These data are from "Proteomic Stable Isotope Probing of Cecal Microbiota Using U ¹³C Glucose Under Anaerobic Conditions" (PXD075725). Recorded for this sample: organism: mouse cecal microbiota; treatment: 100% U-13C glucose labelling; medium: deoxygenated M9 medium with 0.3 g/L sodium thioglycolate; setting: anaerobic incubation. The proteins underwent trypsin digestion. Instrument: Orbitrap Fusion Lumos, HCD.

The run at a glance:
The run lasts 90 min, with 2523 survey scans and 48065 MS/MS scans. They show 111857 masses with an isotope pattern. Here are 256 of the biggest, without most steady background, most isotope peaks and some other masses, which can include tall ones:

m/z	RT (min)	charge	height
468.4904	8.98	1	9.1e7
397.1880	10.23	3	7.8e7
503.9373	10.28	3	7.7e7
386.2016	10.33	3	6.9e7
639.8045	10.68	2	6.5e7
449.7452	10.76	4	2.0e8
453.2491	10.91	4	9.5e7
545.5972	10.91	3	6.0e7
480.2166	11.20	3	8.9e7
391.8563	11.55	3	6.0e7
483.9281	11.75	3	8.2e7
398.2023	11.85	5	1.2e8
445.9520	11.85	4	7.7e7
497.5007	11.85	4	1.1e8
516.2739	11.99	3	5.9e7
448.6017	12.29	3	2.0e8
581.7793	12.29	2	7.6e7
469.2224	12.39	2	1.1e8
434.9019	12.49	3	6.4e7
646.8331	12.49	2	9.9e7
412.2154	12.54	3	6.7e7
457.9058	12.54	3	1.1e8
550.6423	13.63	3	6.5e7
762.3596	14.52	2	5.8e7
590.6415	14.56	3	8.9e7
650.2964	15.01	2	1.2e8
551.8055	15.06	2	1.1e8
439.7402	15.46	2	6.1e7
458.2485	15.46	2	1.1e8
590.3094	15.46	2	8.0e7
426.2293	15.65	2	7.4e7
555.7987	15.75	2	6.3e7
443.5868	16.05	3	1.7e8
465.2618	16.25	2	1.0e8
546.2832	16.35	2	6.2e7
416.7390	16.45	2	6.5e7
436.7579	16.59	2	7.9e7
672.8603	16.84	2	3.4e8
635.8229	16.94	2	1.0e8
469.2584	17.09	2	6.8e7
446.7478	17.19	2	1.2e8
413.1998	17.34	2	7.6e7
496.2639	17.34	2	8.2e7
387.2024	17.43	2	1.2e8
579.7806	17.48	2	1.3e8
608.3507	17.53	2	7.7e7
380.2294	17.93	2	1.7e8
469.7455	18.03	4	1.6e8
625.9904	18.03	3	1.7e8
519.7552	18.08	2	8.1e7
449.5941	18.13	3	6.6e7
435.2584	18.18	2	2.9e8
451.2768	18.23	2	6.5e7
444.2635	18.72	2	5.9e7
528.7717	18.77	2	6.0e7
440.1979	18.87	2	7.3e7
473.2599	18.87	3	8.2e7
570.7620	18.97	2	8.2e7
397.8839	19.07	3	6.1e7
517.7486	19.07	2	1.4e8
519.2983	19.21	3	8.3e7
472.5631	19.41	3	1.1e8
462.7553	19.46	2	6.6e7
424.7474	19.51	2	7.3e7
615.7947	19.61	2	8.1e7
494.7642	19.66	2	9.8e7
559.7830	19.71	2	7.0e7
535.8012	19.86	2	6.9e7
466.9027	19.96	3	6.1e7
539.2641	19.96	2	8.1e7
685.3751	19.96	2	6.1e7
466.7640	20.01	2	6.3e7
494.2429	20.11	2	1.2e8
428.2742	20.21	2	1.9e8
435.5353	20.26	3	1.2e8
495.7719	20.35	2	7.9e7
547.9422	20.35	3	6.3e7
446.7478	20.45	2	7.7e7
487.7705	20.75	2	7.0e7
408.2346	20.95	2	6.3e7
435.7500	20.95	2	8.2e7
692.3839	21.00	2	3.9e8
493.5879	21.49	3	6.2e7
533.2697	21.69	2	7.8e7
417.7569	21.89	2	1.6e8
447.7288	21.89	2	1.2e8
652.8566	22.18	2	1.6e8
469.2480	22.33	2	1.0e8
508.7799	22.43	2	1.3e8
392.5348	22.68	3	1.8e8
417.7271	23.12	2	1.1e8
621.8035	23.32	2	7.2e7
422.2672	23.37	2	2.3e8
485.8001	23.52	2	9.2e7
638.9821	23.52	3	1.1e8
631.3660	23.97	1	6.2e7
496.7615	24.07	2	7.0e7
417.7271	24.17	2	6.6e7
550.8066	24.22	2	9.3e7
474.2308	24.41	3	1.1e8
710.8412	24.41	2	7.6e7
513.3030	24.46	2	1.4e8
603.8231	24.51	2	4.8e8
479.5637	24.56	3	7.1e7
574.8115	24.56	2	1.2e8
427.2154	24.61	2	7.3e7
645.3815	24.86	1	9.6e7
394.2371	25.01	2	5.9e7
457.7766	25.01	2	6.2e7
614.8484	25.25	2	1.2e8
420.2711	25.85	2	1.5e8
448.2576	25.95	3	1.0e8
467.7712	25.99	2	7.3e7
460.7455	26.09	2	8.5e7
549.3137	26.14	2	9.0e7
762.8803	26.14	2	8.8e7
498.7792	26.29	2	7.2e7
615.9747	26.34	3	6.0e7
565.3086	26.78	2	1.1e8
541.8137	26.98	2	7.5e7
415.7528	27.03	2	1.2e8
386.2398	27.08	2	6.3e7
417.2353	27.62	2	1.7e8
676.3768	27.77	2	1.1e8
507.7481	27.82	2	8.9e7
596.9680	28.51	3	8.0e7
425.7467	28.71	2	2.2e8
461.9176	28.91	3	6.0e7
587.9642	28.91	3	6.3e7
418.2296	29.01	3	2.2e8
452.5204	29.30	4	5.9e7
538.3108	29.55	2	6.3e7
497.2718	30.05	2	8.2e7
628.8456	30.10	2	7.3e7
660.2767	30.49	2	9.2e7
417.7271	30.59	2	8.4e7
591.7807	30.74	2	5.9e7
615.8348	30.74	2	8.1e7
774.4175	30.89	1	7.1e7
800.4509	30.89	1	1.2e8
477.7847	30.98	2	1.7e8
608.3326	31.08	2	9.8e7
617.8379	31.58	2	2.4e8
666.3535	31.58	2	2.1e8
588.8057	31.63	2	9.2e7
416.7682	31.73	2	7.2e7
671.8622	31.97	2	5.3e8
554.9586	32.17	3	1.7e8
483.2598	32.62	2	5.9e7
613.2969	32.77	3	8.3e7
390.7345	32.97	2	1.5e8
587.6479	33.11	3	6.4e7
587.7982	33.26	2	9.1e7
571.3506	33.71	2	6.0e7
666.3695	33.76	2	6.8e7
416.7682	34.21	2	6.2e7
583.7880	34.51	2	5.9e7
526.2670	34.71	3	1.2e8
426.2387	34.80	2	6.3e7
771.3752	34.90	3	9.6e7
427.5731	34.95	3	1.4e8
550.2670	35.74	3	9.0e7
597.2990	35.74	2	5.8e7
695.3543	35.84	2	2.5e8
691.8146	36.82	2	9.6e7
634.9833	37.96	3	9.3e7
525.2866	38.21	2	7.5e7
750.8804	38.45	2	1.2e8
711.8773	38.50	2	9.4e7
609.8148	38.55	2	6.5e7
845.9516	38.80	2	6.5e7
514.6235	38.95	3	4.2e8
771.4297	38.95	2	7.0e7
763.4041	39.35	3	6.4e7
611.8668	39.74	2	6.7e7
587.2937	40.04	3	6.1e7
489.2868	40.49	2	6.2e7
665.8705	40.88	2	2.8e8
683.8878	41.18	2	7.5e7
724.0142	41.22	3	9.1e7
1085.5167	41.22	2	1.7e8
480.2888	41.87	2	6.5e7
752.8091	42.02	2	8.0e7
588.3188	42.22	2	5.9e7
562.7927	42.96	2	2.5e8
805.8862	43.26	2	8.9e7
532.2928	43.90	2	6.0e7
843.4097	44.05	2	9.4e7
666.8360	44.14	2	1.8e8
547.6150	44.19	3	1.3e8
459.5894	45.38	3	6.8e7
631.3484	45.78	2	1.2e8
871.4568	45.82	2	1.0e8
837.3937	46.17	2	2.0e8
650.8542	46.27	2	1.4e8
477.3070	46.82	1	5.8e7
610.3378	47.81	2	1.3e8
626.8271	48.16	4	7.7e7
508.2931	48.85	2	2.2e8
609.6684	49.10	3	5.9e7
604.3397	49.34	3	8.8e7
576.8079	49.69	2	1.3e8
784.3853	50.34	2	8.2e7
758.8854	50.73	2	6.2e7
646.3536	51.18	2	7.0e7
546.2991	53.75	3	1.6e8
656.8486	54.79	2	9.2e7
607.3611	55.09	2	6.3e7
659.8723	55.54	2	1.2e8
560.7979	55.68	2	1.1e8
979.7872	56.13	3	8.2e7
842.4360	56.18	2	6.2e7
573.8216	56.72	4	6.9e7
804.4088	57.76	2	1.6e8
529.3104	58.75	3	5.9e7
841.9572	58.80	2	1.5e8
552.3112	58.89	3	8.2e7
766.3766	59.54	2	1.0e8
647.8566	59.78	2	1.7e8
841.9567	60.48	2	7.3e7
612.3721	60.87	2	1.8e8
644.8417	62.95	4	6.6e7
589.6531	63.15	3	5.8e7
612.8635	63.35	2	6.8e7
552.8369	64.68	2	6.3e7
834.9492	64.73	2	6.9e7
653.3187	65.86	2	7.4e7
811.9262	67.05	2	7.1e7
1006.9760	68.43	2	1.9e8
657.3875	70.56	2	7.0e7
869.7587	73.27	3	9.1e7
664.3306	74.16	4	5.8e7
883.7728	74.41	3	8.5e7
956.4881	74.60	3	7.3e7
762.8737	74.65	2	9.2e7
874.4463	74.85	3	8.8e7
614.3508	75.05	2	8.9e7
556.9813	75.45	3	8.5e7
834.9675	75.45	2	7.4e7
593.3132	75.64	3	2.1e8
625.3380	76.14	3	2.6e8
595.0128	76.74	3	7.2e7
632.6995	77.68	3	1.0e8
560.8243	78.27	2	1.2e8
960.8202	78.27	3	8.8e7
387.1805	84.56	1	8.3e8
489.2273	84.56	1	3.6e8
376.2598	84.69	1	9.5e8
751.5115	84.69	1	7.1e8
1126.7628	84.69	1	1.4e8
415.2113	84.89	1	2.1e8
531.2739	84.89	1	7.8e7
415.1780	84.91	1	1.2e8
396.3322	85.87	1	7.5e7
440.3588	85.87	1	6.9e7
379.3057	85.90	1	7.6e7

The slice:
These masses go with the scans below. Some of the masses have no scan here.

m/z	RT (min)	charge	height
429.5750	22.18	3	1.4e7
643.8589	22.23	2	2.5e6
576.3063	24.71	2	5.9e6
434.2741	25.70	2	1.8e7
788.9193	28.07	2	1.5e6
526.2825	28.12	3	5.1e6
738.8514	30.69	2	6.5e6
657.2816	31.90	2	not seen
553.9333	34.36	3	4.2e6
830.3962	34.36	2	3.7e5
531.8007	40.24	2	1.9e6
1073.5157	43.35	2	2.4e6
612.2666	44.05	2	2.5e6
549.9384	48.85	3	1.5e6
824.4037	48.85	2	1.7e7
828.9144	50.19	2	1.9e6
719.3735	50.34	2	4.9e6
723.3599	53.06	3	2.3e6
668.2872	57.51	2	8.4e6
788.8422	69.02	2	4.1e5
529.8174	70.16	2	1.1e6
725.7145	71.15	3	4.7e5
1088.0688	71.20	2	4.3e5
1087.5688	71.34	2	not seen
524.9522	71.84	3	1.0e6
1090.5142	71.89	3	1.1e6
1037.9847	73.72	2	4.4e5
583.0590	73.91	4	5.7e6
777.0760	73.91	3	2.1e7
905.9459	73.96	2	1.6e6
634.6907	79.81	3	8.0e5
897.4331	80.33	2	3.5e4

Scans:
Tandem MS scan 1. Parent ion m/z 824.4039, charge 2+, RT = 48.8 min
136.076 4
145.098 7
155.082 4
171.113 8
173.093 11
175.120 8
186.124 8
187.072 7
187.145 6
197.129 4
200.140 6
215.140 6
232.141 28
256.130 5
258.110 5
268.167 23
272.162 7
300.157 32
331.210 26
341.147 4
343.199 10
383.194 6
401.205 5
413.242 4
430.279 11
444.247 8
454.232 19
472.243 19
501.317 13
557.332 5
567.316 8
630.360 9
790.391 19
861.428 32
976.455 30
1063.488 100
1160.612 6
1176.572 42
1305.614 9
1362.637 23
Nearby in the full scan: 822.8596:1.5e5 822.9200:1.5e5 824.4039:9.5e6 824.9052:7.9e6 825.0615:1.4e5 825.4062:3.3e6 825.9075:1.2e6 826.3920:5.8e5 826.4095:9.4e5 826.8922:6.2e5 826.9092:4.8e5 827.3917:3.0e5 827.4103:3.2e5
Interpreted peaks: 145.098: a2 | 155.082: b2-H2O | 171.113: int. LG | 173.093: b2 | 175.120: y1 | 187.072: int. GE | 187.145: int. TL-CO | 197.129: int. TL-H2O | 215.140: int. TL | 232.141: y2 | 268.167: b3-H2O | 272.162: int. TLG | 300.157: int. LGE | 331.210: y3 | 343.199: b4 | 401.205: int. TLGE | 413.242: int. LGEI | 430.279: y4 | 444.247: a5 | 454.232: b5-H2O | 472.243: b5 | 501.317: y5 | 567.316: b6-H2O | 630.360: y6 | 790.391: y7 | 861.428: y8 | 976.455: y9 | 1063.488: y10 | 1176.572: y11 | 1305.614: y12 | 1362.637: y13
Best candidate: ATLGEISDAC(cam)EAVVGR
ID confidence: 0.99

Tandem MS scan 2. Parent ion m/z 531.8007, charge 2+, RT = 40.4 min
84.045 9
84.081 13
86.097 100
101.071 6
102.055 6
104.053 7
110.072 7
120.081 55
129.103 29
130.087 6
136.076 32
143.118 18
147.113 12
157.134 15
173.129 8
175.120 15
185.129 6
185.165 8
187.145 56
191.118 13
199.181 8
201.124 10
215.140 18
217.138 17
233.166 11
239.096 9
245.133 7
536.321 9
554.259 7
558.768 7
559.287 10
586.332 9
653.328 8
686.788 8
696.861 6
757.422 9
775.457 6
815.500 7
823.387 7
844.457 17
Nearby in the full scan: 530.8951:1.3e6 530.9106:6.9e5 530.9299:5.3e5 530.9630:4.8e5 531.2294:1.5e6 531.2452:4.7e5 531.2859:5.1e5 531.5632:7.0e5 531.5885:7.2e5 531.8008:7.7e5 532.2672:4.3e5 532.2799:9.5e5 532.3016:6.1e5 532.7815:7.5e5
Interpreted peaks: 84.045: Imm-Q-NH3 | 86.097: Imm-L/I | 101.071: Imm-Q | 136.076: Imm-Y | 175.120: y1 | 586.332: y5
Best candidate: YSLLQSVPR
ID confidence: 0.90

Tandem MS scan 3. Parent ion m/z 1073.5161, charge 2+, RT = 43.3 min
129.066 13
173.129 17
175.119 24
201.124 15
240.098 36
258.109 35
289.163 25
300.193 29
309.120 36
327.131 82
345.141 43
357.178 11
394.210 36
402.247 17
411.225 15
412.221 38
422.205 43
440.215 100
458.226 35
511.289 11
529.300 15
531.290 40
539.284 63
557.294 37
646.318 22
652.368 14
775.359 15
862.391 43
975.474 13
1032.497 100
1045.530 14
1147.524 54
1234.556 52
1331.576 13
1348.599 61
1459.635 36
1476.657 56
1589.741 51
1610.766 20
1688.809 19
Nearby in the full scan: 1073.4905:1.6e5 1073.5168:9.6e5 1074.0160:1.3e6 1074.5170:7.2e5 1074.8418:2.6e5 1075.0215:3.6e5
Interpreted peaks: nothing assigned
Best candidate: no confident match

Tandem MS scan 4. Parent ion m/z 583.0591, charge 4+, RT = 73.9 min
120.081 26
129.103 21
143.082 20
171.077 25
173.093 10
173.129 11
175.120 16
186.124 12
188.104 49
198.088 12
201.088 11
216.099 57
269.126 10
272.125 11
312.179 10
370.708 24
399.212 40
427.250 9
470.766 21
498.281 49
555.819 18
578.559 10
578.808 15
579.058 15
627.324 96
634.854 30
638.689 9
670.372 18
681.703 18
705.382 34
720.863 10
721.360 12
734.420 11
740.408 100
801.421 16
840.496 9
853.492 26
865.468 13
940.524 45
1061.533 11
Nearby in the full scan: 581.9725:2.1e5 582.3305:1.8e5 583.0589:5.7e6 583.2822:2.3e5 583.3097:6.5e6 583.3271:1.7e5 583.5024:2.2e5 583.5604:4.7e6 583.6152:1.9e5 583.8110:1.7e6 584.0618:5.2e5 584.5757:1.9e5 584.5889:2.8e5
Interpreted peaks: 120.081: Imm-F | 173.093: int. TA | 175.120: y1 | 188.104: a2 | 198.088: b2-H2O | 201.088: int. AE | 216.099: b2 | 269.126: b3-H2O | 272.125: int. AEA | 312.179: y2 | 370.708: y6++ | 399.212: y3 | 427.250: y7++ | 470.766: y8++ | 498.281: y4 | 555.819: y10++ | 578.559: parent-H2O++++ | 578.808: parent-NH3++++ | 579.058: parent-NH3++++ M+1 | 627.324: y5 | 634.854: y12++ | 638.689: y18+++ | 670.372: y13++ | 681.703: y19+++ | 705.382: y20+++ | 740.408: y6 | 801.421: y15++ | 853.492: y7 | 865.468: y16++ | 940.524: y8 | 1061.533: b10
Best candidate: NTAEAIKDFAGTGLSILEVSHR
ID confidence: 0.99

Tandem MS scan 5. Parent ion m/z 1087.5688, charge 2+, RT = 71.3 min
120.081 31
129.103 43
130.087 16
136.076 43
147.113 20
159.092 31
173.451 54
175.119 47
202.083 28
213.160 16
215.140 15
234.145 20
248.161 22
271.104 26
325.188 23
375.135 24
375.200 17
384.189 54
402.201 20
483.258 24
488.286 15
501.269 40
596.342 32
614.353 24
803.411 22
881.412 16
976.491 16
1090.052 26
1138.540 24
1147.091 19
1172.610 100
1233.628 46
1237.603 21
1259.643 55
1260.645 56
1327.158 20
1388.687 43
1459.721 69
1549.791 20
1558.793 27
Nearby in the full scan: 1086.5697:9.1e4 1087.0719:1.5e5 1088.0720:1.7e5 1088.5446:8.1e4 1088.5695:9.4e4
Interpreted peaks: 175.119: y1 | 202.083: b2 | 213.160: int. IV | 271.104: b3-H2O | 375.200: y3 | 384.189: b4-H2O | 402.201: b4 | 483.258: b5-H2O | 488.286: y4 | 501.269: b5 | 596.342: b6-H2O | 614.353: b6 | 976.491: y10 | 1172.610: y12 | 1259.643: y13 | 1260.645: y13 M+1 | 1388.687: y14 | 1459.721: y15 | 1558.793: y16
Best candidate: NSSIVLVAESPVTGGAMALAER picked at isotope +2
ID confidence: 0.99

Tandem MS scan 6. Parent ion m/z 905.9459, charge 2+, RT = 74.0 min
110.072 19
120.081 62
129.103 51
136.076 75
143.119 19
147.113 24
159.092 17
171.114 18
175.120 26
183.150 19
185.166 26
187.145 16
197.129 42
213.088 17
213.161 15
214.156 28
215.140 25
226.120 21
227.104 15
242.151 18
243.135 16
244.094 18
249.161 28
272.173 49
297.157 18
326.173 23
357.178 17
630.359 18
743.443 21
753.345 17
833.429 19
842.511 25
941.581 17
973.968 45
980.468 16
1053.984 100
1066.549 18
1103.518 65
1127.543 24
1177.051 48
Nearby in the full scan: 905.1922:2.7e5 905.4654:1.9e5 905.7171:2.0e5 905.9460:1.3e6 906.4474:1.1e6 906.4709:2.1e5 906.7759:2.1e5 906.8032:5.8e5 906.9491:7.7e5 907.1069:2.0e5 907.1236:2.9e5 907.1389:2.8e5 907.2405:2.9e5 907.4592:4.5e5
Interpreted peaks: 120.081: Imm-F | 129.103: y1-H2O | 147.113: y1 | 214.156: a2 | 242.151: b2 | 753.345: y7 | 980.468: y9 | 1127.543: y10
Best candidate: QIEEALFNLSAEDFGK
ID confidence: 0.90

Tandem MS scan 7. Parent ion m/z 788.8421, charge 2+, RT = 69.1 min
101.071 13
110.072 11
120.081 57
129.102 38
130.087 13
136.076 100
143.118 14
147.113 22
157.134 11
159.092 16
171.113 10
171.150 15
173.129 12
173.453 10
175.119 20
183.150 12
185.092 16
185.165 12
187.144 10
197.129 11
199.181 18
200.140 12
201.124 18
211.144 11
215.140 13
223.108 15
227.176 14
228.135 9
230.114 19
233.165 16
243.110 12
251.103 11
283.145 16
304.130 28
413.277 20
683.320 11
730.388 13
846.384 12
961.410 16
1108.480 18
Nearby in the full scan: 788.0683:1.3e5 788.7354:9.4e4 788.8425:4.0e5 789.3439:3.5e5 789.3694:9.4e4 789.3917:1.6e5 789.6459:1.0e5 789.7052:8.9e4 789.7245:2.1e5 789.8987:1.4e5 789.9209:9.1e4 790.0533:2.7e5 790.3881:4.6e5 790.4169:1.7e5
Interpreted peaks: 120.081: Imm-F | 129.102: y1-H2O | 130.087: y1-NH3 | 136.076: Imm-Y | 147.113: y1 | 304.130: b3-H2O | 683.320: y6 | 846.384: y7 | 961.410: y8 | 1108.480: y9
Best candidate: GTYFFDYGNSFMK
ID confidence: 0.90

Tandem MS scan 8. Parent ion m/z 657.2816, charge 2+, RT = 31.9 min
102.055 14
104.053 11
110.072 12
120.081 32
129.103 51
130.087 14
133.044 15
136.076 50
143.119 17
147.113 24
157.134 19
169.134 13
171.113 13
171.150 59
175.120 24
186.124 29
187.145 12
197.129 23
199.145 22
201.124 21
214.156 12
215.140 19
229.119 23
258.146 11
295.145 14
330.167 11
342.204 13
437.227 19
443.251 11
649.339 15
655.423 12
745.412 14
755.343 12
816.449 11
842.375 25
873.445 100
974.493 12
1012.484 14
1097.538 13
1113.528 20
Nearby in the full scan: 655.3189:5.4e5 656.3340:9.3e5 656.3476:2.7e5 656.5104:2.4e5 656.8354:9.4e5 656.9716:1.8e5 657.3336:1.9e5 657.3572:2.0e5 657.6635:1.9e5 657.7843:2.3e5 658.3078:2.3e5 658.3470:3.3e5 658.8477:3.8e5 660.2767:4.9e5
Interpreted peaks: 120.081: Imm-F | 133.044: a1 | 175.120: y1
Best candidate: C(cam)GFGLQGVC(cam)C(cam)R
ID confidence: 0.60

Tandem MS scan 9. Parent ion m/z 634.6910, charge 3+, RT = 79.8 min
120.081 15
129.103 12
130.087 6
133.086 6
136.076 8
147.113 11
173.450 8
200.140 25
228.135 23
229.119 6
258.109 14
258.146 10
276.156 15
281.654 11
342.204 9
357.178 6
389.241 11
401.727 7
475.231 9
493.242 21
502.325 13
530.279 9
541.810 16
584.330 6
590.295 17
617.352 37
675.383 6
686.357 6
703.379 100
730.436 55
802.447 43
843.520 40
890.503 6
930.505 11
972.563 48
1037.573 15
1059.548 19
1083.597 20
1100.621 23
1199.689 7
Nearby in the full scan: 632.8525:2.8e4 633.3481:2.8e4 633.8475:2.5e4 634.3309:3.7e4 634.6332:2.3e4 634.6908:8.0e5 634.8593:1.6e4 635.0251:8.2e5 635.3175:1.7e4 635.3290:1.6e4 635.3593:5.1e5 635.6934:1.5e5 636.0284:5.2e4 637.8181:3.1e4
Interpreted peaks: 129.103: y1-H2O | 130.087: y1-NH3 | 136.076: Imm-Y | 147.113: y1 | 200.140: int. VQ-CO | 228.135: int. VQ | 229.119: int. LD | 258.109: int. QE | 258.146: y2-H2O | 276.156: y2 | 342.204: int. LLD | 357.178: int. VQE | 389.241: y3 | 401.727: b7++ | 475.231: b4-H2O | 493.242: b4 | 502.325: y4 | 530.279: b9++ | 541.810: y9-H2O++ | 590.295: b5 | 617.352: y5 | 675.383: a6 | 686.357: b6-NH3 | 703.379: b6 | 730.436: y6 | 802.447: b7 | 843.520: y7 | 930.505: b8 | 972.563: y8 | 1059.548: b9 | 1083.597: y9-NH3 | 1100.621: y9 | 1199.689: y10
Best candidate: KNYSPIVQELLDLIEK
ID confidence: 0.99

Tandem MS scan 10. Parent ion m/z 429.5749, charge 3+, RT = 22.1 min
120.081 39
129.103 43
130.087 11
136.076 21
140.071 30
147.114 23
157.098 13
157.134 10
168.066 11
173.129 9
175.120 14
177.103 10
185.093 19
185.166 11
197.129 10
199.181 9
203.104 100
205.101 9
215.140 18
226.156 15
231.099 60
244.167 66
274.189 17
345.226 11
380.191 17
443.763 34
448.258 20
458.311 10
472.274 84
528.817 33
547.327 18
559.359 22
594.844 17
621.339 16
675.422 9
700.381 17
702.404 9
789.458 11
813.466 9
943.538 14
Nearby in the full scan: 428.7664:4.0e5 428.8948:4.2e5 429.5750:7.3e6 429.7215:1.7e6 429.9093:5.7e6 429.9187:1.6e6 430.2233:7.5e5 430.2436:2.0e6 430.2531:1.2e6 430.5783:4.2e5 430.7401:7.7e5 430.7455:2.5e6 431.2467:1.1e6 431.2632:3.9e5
Interpreted peaks: 120.081: Imm-F | 129.103: y1-H2O | 130.087: y1-NH3 | 147.114: y1 | 157.098: int. VG | 203.104: a2 | 226.156: y2-H2O | 231.099: b2 | 244.167: y2 | 443.763: y8++ | 448.258: y4 | 472.274: y9++ | 528.817: y10++ | 547.327: y5 | 675.422: y6 | 789.458: y7 | 943.538: y9
Best candidate: TEIGPNKVGFPK
ID confidence: 0.99

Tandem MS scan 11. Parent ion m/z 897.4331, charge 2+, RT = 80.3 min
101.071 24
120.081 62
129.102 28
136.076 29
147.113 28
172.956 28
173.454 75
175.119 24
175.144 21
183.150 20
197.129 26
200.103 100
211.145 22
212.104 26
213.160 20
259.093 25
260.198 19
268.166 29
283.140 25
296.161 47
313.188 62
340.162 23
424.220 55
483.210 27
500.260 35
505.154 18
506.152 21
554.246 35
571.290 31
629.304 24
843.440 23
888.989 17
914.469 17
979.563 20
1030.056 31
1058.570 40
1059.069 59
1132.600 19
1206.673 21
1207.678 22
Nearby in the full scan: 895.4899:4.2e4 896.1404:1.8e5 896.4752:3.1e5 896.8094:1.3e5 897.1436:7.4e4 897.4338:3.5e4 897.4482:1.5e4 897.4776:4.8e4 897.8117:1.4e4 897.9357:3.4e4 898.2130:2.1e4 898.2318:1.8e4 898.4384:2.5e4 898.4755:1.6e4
Interpreted peaks: 101.071: Imm-Q | 120.081: Imm-F | 129.102: y1-H2O | 147.113: y1 | 197.129: a2 | 483.210: b4 | 554.246: b5
Best candidate: (pyro)-QIEEALFNLSAEDFGK
ID confidence: 0.60

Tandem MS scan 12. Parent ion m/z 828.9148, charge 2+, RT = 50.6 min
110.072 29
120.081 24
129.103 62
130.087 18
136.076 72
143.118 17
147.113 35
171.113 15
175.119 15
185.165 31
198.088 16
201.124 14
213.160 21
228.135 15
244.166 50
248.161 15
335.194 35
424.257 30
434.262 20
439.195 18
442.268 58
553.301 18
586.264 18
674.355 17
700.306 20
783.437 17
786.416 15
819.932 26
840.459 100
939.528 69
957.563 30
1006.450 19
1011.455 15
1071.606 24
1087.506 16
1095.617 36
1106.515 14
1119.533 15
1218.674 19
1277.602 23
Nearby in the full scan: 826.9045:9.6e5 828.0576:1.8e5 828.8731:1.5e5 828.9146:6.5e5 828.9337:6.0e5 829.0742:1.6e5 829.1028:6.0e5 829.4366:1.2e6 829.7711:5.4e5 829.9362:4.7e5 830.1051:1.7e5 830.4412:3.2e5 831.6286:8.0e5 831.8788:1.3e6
Interpreted peaks: nothing assigned
Best candidate: no reliable match
A peptide near this m/z would explain some peaks: EATHFNPVDLVVSTK (2+, m/z 828.93): 147.113: y1 | 248.161: y2 | 335.194: y3 | 434.262: y4 | 439.195: b4 | 586.264: b5 | 700.306: b6 | 957.563: y9 | 1011.455: b9 | 1071.606: y10 | 1218.674: y11

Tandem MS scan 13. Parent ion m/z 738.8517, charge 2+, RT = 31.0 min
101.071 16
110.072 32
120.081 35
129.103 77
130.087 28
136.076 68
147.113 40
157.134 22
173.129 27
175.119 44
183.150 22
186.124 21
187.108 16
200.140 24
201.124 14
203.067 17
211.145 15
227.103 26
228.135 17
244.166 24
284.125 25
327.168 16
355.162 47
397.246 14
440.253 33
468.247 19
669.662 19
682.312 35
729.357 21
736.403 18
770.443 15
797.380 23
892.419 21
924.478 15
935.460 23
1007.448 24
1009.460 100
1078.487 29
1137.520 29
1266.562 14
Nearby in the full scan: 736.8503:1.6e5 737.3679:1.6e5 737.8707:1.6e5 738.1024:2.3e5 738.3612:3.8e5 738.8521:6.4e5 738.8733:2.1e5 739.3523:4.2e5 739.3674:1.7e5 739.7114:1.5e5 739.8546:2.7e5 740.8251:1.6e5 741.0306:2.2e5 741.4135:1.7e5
Interpreted peaks: 120.081: Imm-F | 175.119: y1 | 183.150: a2 | 211.145: b2 | 284.125: int. PEG | 355.162: int. PEGA | 440.253: a5 | 468.247: b5 | 682.312: y13++ | 797.380: y7 | 1009.460: y9 | 1137.520: y11 | 1266.562: y12
Best candidate: LPEGAPDSATFTDR
ID confidence: 0.90

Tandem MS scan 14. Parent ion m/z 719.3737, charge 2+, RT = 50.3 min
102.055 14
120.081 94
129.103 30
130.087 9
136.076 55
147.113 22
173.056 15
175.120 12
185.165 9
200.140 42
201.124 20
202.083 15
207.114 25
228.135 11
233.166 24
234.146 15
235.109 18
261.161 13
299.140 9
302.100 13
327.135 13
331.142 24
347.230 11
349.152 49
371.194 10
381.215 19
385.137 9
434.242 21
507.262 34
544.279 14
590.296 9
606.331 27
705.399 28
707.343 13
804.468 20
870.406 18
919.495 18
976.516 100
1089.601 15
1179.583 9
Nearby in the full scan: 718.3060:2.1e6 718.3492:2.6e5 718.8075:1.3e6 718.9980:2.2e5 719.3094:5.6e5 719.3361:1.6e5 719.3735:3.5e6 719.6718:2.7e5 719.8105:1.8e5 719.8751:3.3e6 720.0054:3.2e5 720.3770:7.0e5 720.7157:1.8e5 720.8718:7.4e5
Interpreted peaks: 120.081: Imm-F | 129.103: y1-H2O | 130.087: y1-NH3 | 147.113: y1 | 173.056: int. GD | 200.140: int. NI-CO | 201.124: int. TV | 202.083: int. SN | 207.114: a2 | 228.135: int. NI | 235.109: b2 | 331.142: b3-H2O | 347.230: y3 | 349.152: b3 | 371.194: int. GDVV | 507.262: y4 | 606.331: y5 | 705.399: y6 | 804.468: y7 | 919.495: y8 | 976.516: y9 | 1089.601: y10
Best candidate: FSNIGDVVVC(cam)TVK
ID confidence: 0.99

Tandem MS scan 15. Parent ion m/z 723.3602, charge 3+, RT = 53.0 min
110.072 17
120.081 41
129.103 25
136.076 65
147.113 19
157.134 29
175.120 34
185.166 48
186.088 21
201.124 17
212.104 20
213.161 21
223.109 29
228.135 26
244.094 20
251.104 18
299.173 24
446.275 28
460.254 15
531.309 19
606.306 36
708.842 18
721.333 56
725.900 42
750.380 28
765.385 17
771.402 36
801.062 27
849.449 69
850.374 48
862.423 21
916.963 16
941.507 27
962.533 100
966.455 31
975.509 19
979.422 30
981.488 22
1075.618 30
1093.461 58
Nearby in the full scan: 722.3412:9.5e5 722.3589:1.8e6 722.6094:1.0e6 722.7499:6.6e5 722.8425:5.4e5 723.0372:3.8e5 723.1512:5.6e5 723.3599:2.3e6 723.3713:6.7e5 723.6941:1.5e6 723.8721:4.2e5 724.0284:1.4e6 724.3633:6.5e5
Interpreted peaks: 110.072: Imm-H | 175.120: y1 | 185.166: a2 | 213.161: b2 | 228.135: int. IN | 244.094: int. NE | 446.275: y4 | 606.306: y5 | 721.333: y6 | 750.380: b7 | 849.449: b8 | 850.374: y7 | 962.533: b9 | 979.422: y8 | 1075.618: b10 | 1093.461: y9
Best candidate: LVDVAHDVIINEEDC(cam)GTLR
ID confidence: 0.99

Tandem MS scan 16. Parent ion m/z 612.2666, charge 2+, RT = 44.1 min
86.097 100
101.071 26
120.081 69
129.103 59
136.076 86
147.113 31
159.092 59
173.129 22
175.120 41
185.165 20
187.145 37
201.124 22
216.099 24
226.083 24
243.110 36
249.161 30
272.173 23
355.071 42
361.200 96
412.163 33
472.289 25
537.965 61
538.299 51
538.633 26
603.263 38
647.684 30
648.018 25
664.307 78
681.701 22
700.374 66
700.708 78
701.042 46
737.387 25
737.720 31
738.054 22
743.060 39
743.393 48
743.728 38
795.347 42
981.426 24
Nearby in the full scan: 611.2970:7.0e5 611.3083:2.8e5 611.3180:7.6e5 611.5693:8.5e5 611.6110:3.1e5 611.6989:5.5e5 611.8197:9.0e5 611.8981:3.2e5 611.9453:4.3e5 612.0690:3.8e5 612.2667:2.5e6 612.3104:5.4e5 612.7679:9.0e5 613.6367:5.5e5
Interpreted peaks: 101.071: a1 | 159.092: Imm-W | 175.120: y1 | 226.083: b2-NH3 | 243.110: b2 | 361.200: y2 | 412.163: b3-NH3 | 603.263: parent-H2O++ | 664.307: y5 | 795.347: y6 | 981.426: y7
Best candidate: QNWMSTDWR
ID confidence: 0.99

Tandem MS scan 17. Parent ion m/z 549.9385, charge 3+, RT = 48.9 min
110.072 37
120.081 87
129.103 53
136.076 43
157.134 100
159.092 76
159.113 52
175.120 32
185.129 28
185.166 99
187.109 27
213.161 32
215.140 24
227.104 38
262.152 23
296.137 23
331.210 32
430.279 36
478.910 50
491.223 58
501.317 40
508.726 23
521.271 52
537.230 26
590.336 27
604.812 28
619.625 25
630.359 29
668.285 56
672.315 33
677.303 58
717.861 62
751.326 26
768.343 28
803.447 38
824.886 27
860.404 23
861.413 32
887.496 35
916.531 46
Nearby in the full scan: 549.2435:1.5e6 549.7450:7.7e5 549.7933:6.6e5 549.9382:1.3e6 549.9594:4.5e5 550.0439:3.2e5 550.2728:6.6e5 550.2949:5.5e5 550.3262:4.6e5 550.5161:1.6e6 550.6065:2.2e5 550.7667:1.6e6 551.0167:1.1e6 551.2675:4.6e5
The same neutral mass as scan 1, in a different charge state and at about the same time. Recurring here: scan 1's y1, y3, y4, y5 and y6.
Interpreted peaks: 175.120: y1 | 331.210: y3 | 430.279: y4 | 501.317: y5 | 630.359: y6
Best candidate: ATLGEISDAC(cam)EAVVGR
ID confidence: 0.90

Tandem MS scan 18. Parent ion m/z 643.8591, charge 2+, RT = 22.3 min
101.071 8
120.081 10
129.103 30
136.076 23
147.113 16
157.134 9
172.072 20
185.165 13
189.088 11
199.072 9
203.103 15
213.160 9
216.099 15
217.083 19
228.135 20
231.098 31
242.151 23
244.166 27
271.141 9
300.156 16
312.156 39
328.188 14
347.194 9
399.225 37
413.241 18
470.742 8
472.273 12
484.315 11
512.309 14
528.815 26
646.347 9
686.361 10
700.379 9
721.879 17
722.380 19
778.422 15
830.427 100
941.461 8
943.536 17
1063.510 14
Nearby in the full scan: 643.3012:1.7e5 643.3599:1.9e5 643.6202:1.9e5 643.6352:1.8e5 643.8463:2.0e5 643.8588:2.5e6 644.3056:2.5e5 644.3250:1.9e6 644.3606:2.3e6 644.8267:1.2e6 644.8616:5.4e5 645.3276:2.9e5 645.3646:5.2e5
Same neutral mass as scan 10, in a different charge state and at about the same time. Shared peaks include that scan's b2, y1, y2, y9, y9++ and y10++.
Interpreted peaks: 120.081: Imm-F | 129.103: y1-H2O | 147.113: y1 | 203.103: a2 | 231.098: b2 | 244.166: y2 | 300.156: int. EIG | 472.273: y9++ | 528.815: y10++ | 722.380: b7-H2O | 943.536: y9
Best candidate: TEIGPNKVGFPK
ID confidence: 0.90

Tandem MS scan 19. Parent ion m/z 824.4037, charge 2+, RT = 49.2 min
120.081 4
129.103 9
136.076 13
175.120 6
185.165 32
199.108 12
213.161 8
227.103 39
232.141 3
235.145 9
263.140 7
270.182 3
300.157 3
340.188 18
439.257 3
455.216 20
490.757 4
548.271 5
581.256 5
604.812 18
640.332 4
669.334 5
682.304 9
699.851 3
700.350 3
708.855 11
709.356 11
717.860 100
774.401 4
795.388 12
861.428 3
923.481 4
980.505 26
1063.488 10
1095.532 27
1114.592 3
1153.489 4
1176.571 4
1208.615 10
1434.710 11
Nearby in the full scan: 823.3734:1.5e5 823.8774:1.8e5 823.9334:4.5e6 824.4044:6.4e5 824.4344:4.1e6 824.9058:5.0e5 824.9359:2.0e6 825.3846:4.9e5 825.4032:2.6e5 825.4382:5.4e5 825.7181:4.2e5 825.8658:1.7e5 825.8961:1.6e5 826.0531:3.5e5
The same precursor as scan 1 and at about the same time. The peaks in common include scan 1's y1, y2, y8, y10 and y11.
Interpreted peaks: 175.120: y1 | 232.141: y2 | 861.428: y8 | 1063.488: y10 | 1176.571: y11
Best candidate: ATLGEISDAC(cam)EAVVGR
ID confidence: 0.90

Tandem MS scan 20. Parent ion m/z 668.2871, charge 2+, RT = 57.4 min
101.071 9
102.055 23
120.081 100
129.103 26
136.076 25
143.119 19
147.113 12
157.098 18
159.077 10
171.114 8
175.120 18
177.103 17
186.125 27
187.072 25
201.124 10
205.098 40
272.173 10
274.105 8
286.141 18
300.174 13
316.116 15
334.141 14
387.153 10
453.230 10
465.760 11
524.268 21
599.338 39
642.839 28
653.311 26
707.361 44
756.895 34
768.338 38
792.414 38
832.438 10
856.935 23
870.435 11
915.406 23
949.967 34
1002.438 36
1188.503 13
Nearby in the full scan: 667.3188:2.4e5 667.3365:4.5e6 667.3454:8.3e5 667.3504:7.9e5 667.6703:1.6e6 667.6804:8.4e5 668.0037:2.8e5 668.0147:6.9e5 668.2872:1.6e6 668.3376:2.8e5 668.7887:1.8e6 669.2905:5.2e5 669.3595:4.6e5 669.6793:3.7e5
Interpreted peaks: 102.055: Imm-E | 120.081: Imm-F | 175.120: y1 | 177.103: a2 | 205.098: b2 | 274.105: int. GES | 316.116: int. DEA | 334.141: b3 | 453.230: y3 | 524.268: y4 | 653.311: y5 | 768.338: y6 | 915.406: y7 | 1002.438: y8 | 1188.503: y10
Best candidate: FGESFDEAMFR
ID confidence: 0.99

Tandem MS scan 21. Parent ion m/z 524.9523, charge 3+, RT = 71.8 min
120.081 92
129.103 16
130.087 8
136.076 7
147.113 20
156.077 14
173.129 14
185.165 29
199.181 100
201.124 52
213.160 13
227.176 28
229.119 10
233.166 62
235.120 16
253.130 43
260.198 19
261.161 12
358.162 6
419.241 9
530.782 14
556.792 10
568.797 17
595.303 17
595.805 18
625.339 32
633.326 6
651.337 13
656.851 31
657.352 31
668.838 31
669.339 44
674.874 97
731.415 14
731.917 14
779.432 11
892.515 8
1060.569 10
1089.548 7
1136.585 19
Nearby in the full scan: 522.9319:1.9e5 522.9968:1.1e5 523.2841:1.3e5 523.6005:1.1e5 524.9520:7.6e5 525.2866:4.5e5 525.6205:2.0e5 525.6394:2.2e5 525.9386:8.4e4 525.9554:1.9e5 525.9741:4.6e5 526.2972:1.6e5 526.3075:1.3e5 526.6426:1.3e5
Interpreted peaks: 120.081: Imm-F | 156.077: y1 | 233.166: a2 | 235.120: y2-H2O | 253.130: y2 | 261.161: b2 | 556.792: y9++ | 595.805: b10-NH3++ | 656.851: y11++ | 657.352: y11++ M+1 | 1060.569: b9
Best candidate: FLSLLNEKDFLPH
ID confidence: 0.90

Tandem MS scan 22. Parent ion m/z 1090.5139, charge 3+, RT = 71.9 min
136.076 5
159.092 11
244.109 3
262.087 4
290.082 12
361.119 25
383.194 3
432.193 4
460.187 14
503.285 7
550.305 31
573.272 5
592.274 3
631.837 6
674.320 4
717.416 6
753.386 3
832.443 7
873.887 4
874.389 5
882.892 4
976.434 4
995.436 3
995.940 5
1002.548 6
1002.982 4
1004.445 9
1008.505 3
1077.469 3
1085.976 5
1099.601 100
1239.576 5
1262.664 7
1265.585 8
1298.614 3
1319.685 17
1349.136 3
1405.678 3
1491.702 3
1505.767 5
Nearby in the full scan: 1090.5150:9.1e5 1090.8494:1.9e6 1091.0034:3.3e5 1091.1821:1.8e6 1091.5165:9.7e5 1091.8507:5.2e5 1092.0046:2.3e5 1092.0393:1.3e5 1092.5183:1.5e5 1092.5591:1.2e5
Interpreted peaks: 136.076: Imm-Y | 159.092: Imm-W | 244.109: int. WG | 262.087: a2 | 290.082: b2 | 361.119: b3 | 383.194: int. PGLD | 432.193: a4 | 460.187: b4 | 503.285: y4 | 550.305: y10++ | 573.272: b5 | 592.274: int. PHVEE | 631.837: y11++ | 674.320: b6 | 717.416: y6 | 753.386: y13++ | 832.443: y7 | 873.887: b16-H2O++ | 874.389: b16-H2O++ M+1 | 882.892: b16++ | 995.436: b18-H2O++ | 995.940: b18-H2O++ M+1 | 1002.548: y9 | 1002.982: y18++ | 1004.445: b18++ | 1085.976: b19++ | 1099.601: y10 | 1262.664: y11 | 1265.585: b11 | 1298.614: y23++ | 1319.685: y12 | 1349.136: y24++ | 1405.678: y25++ | 1505.767: y13
Best candidate: C(cam)EAVLTPHVEEPEGSEWGYPGLDTINLEK
ID confidence: 0.99

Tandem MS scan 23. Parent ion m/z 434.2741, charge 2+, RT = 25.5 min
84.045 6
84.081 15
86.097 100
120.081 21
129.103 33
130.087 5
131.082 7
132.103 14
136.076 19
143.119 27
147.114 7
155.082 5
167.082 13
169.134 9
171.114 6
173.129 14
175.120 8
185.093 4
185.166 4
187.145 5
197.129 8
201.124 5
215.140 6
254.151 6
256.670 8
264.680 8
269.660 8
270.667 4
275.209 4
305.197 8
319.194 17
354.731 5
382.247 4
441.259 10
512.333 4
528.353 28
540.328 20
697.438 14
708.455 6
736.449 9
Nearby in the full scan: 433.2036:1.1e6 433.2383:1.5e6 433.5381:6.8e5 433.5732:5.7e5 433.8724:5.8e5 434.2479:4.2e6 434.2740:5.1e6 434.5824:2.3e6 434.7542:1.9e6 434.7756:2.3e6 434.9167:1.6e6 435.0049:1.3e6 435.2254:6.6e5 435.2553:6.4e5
Interpreted peaks: 86.097: Imm-L/I | 143.119: a2 | 171.114: b2 | 175.120: y1 | 697.438: y7
Best candidate: GLAPALGLR
ID confidence: 0.80

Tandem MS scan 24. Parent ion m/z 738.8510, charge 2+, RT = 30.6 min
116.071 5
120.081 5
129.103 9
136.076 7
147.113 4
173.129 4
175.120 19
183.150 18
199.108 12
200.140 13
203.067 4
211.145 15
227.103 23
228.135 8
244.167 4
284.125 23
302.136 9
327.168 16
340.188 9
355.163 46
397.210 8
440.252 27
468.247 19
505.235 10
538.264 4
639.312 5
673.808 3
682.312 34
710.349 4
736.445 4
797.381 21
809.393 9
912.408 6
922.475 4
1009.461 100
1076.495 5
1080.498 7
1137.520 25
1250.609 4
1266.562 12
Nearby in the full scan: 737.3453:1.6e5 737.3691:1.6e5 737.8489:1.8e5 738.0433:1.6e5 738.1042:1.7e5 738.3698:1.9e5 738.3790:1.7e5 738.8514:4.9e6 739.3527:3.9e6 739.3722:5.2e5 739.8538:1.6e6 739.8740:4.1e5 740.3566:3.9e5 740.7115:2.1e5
The same precursor as scan 13 and at about the same time. Shared peaks include scan 13's b2, b5, y1, y7, y9, y11, y12 and y13++.
Interpreted peaks: 120.081: Imm-F | 175.120: y1 | 183.150: a2 | 199.108: int. PE-CO | 203.067: int. DS | 211.145: b2 | 227.103: int. PE | 284.125: int. PEG | 340.188: b3 | 355.163: int. PEGA | 397.210: b4 | 440.252: a5 | 468.247: b5 | 505.235: y9++ | 538.264: y4 | 639.312: y5 | 682.312: y13++ | 710.349: y6 | 797.381: y7 | 912.408: y8 | 1009.461: y9 | 1080.498: y10 | 1137.520: y11 | 1266.562: y12
Best candidate: LPEGAPDSATFTDR
ID confidence: 0.99

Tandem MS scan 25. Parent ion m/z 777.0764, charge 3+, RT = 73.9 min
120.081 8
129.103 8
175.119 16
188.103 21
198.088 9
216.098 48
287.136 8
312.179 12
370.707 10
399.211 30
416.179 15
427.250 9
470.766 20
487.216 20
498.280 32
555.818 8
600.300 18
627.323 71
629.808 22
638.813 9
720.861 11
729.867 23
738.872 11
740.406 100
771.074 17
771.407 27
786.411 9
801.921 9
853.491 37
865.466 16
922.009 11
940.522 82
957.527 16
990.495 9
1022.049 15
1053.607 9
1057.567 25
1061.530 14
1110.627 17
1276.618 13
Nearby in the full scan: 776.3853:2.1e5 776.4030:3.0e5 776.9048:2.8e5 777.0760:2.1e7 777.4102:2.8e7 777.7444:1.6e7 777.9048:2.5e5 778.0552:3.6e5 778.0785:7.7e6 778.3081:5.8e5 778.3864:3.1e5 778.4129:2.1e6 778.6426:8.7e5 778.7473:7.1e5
Same neutral mass as scan 4, at another charge and at about the same time. The peaks in common include scan 4's y6, y6++, y7, y7++, y8, y8++, y10++ and y16++.
Interpreted peaks: 120.081: Imm-F | 175.119: y1 | 188.103: a2 | 198.088: b2-H2O | 216.098: b2 | 287.136: b3 | 312.179: y2 | 370.707: y6++ | 399.211: y3 | 416.179: b4 | 427.250: y7++ | 470.766: y8++ | 487.216: b5 | 498.280: y4 | 555.818: y10++ | 600.300: b6 | 627.323: y5 | 629.808: b13-H2O++ | 638.813: b13++ | 729.867: b15-H2O++ | 738.872: b15++ | 740.406: y6 | 771.074: parent-H2O+++ | 771.407: parent-NH3+++ | 786.411: b16-H2O++ | 853.491: y7 | 865.466: y16++ | 922.009: y17++ | 940.522: y8 | 957.527: y18++ | 990.495: b9 | 1022.049: y19++ | 1053.607: y9 | 1057.567: y20++ | 1061.530: b10 | 1110.627: y10 | 1276.618: b13
Best candidate: NTAEAIKDFAGTGLSILEVSHR
ID confidence: 0.99

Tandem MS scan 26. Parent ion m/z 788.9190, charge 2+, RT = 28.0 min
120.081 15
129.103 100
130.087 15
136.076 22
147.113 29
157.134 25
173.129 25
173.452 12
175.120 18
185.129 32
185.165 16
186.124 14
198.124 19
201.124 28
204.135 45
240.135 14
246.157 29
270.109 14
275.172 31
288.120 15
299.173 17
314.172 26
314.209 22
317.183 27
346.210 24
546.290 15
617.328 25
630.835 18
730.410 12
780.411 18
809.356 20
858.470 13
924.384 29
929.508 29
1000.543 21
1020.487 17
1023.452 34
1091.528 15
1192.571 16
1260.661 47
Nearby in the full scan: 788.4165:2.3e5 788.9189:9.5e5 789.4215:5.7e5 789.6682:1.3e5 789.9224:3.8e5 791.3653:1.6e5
Interpreted peaks: 129.103: y1-H2O | 130.087: y1-NH3 | 136.076: Imm-Y | 147.113: y1 | 157.134: int. LA-CO | 185.129: int. LA | 186.124: y2-H2O | 198.124: b2-H2O | 204.135: y2 | 275.172: y3 | 299.173: b3-H2O | 317.183: b3 | 346.210: y4 | 546.290: y6 | 617.328: y7 | 630.835: y13++ | 730.410: y8 | 780.411: parent-NH3++ | 858.470: y9 | 929.508: y10 | 1000.543: y11 | 1260.661: y13
Best candidate: KSTPYAAQLAAEAAGK
ID confidence: 0.99

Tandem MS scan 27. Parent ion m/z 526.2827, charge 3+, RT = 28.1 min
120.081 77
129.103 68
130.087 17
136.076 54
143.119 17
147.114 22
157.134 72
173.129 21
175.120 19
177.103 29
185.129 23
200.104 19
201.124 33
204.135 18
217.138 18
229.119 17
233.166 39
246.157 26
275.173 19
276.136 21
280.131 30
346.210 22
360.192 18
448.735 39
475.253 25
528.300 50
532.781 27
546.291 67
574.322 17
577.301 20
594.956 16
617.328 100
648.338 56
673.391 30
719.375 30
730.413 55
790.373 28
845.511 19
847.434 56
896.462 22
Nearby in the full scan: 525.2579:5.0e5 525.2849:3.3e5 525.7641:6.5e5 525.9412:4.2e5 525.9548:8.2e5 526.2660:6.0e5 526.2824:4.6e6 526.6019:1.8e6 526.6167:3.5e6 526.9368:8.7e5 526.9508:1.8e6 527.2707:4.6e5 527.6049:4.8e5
The same neutral mass as scan 26, in a different charge state and at about the same time. Shared peaks include scan 26's y1, y2, y3, y4, y6, y7 and y8.
Interpreted peaks: 129.103: y1-H2O | 130.087: y1-NH3 | 136.076: Imm-Y | 147.114: y1 | 157.134: int. LA-CO | 185.129: int. LA | 200.104: int. AQ | 204.135: y2 | 275.173: y3 | 346.210: y4 | 360.192: b7++ | 475.253: y5 | 546.291: y6 | 577.301: b5 | 617.328: y7 | 648.338: b6 | 719.375: b7 | 730.413: y8 | 847.434: b8
Best candidate: KSTPYAAQLAAEAAGK
ID confidence: 0.99

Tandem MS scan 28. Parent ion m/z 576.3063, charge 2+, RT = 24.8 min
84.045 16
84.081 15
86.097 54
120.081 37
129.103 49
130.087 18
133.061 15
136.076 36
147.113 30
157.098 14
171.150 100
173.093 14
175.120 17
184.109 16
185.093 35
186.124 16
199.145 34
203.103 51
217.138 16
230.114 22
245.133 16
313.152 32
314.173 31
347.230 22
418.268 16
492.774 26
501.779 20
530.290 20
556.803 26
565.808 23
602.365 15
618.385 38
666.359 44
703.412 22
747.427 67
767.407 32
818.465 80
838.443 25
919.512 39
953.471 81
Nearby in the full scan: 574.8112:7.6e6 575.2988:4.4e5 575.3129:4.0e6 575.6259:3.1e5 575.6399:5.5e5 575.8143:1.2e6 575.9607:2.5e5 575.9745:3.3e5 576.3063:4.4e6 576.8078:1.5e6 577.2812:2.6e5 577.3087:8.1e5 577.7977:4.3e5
Interpreted peaks: 86.097: Imm-L/I | 136.076: Imm-Y | 171.150: a2 | 175.120: y1 | 199.145: b2 | 230.114: int. ATG | 314.173: b3 | 666.359: y6 | 767.407: y7 | 838.443: y8 | 953.471: y9
Best candidate: VVDATGYTLGR
ID confidence: 0.99

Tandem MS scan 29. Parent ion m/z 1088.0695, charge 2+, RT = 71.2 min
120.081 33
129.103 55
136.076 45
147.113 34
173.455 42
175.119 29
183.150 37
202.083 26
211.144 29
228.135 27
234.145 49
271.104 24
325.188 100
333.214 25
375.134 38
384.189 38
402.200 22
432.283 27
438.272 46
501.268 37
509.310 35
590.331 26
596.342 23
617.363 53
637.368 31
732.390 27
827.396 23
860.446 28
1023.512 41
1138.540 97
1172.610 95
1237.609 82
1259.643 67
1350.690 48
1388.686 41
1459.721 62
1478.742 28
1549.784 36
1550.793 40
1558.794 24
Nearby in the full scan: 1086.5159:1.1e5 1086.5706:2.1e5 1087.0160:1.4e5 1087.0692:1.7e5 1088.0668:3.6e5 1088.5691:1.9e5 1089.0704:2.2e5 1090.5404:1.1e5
Interpreted peaks: 175.119: y1 | 202.083: b2 | 271.104: b3-H2O | 384.189: b4-H2O | 402.200: b4 | 501.268: b5 | 596.342: b6-H2O | 1172.610: y12 | 1259.643: y13 | 1388.686: y14 | 1459.721: y15 | 1558.794: y16
Best candidate: NSSIVLVAESPVTGGAMALAER picked at isotope +3
ID confidence: 0.90

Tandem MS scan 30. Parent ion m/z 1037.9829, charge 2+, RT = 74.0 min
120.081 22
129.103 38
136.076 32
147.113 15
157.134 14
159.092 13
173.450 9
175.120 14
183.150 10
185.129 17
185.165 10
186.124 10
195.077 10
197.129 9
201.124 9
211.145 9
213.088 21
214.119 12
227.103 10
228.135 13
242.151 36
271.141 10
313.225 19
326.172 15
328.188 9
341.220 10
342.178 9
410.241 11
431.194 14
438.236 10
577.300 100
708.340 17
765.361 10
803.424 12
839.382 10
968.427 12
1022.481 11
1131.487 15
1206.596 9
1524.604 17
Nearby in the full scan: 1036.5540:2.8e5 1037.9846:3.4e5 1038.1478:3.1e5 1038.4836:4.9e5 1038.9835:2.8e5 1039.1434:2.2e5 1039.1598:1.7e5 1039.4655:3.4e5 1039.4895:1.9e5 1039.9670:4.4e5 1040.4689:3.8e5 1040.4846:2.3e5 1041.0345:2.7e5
Interpreted peaks: 120.081: Imm-F | 129.103: y1-H2O | 136.076: Imm-Y | 147.113: y1 | 201.124: y2-NH3 | 1022.481: y10 | 1206.596: y12
Best candidate: FTYEEAQAIIEGGEGDFAK
ID confidence: 0.60

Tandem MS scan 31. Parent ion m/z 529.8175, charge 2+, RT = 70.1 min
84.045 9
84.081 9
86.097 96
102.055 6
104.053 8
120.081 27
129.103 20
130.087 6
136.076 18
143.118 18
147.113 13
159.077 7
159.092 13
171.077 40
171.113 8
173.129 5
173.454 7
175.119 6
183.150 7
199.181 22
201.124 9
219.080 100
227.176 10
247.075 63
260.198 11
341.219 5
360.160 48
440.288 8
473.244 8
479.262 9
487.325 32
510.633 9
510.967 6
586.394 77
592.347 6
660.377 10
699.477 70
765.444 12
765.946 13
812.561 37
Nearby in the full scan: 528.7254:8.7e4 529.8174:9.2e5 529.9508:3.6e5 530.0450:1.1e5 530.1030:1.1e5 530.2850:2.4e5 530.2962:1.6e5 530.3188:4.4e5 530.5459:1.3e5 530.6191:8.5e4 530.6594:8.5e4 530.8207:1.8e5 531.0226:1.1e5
Interpreted peaks: 84.081: Imm-K-NH3 | 86.097: Imm-L/I | 104.053: Imm-M | 129.103: y1-H2O | 130.087: y1-NH3 | 143.118: int. GL-CO | 147.113: y1 | 171.113: int. GL | 199.181: int. LI-CO | 219.080: a2 | 227.176: int. LI | 247.075: b2 | 260.198: y2 | 341.219: int. GGLL | 360.160: b3 | 473.244: b4 | 487.325: y5 | 586.394: y6 | 699.477: y7 | 812.561: y8
Best candidate: DMLIVGGLLK
ID confidence: 0.99

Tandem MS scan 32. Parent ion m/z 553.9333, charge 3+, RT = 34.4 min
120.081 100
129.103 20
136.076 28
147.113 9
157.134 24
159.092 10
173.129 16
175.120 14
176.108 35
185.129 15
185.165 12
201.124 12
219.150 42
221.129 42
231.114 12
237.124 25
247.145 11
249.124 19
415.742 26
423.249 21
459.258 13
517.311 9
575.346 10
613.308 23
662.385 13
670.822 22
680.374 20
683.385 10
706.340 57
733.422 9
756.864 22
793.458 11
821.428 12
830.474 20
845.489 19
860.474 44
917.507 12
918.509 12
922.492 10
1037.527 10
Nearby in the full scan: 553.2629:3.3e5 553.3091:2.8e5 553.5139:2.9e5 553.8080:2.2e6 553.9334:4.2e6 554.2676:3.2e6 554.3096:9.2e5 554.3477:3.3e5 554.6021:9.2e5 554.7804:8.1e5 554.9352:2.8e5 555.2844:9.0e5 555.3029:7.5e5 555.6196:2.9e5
Interpreted peaks: 120.081: Imm-F | 136.076: Imm-Y | 175.120: y1 | 221.129: a2 | 231.114: b2-H2O | 249.124: b2 | 517.311: y4 | 613.308: y10++ | 670.822: y11++ | 680.374: y5 | 706.340: y12++ | 756.864: y13++ | 793.458: y6 | 1037.527: y8
Best candidate: FTADSTDELYDKVR
ID confidence: 0.99

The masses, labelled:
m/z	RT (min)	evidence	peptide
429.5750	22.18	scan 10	TEIGPNKVGFPK
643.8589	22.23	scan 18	TEIGPNKVGFPK
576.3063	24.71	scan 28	VVDATGYTLGR
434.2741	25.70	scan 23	GLAPALGLR (uncertain)
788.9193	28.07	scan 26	KSTPYAAQLAAEAAGK
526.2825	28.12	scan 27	KSTPYAAQLAAEAAGK
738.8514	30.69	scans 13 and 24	LPEGAPDSATFTDR
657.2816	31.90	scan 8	C(cam)GFGLQGVC(cam)C(cam)R (uncertain)
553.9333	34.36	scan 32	FTADSTDELYDKVR
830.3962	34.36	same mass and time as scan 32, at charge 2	FTADSTDELYDKVR
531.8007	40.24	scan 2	YSLLQSVPR
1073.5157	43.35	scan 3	unlabelled
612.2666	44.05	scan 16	QNWMSTDWR
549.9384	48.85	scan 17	ATLGEISDAC(cam)EAVVGR
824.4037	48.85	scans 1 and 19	ATLGEISDAC(cam)EAVVGR
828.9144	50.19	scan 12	unlabelled
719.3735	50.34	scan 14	FSNIGDVVVC(cam)TVK
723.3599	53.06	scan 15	LVDVAHDVIINEEDC(cam)GTLR
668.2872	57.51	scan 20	FGESFDEAMFR
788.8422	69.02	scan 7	GTYFFDYGNSFMK
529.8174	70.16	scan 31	DMLIVGGLLK
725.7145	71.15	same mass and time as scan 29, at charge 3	NSSIVLVAESPVTGGAMALAER picked at isotope +3
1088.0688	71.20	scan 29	NSSIVLVAESPVTGGAMALAER picked at isotope +3
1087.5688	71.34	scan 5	NSSIVLVAESPVTGGAMALAER picked at isotope +2
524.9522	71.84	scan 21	FLSLLNEKDFLPH
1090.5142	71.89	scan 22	C(cam)EAVLTPHVEEPEGSEWGYPGLDTINLEK
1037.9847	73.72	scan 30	FTYEEAQAIIEGGEGDFAK (uncertain)
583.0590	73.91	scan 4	NTAEAIKDFAGTGLSILEVSHR
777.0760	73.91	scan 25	NTAEAIKDFAGTGLSILEVSHR
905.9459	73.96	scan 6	QIEEALFNLSAEDFGK
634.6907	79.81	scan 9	KNYSPIVQELLDLIEK
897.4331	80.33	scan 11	(pyro)-QIEEALFNLSAEDFGK (uncertain)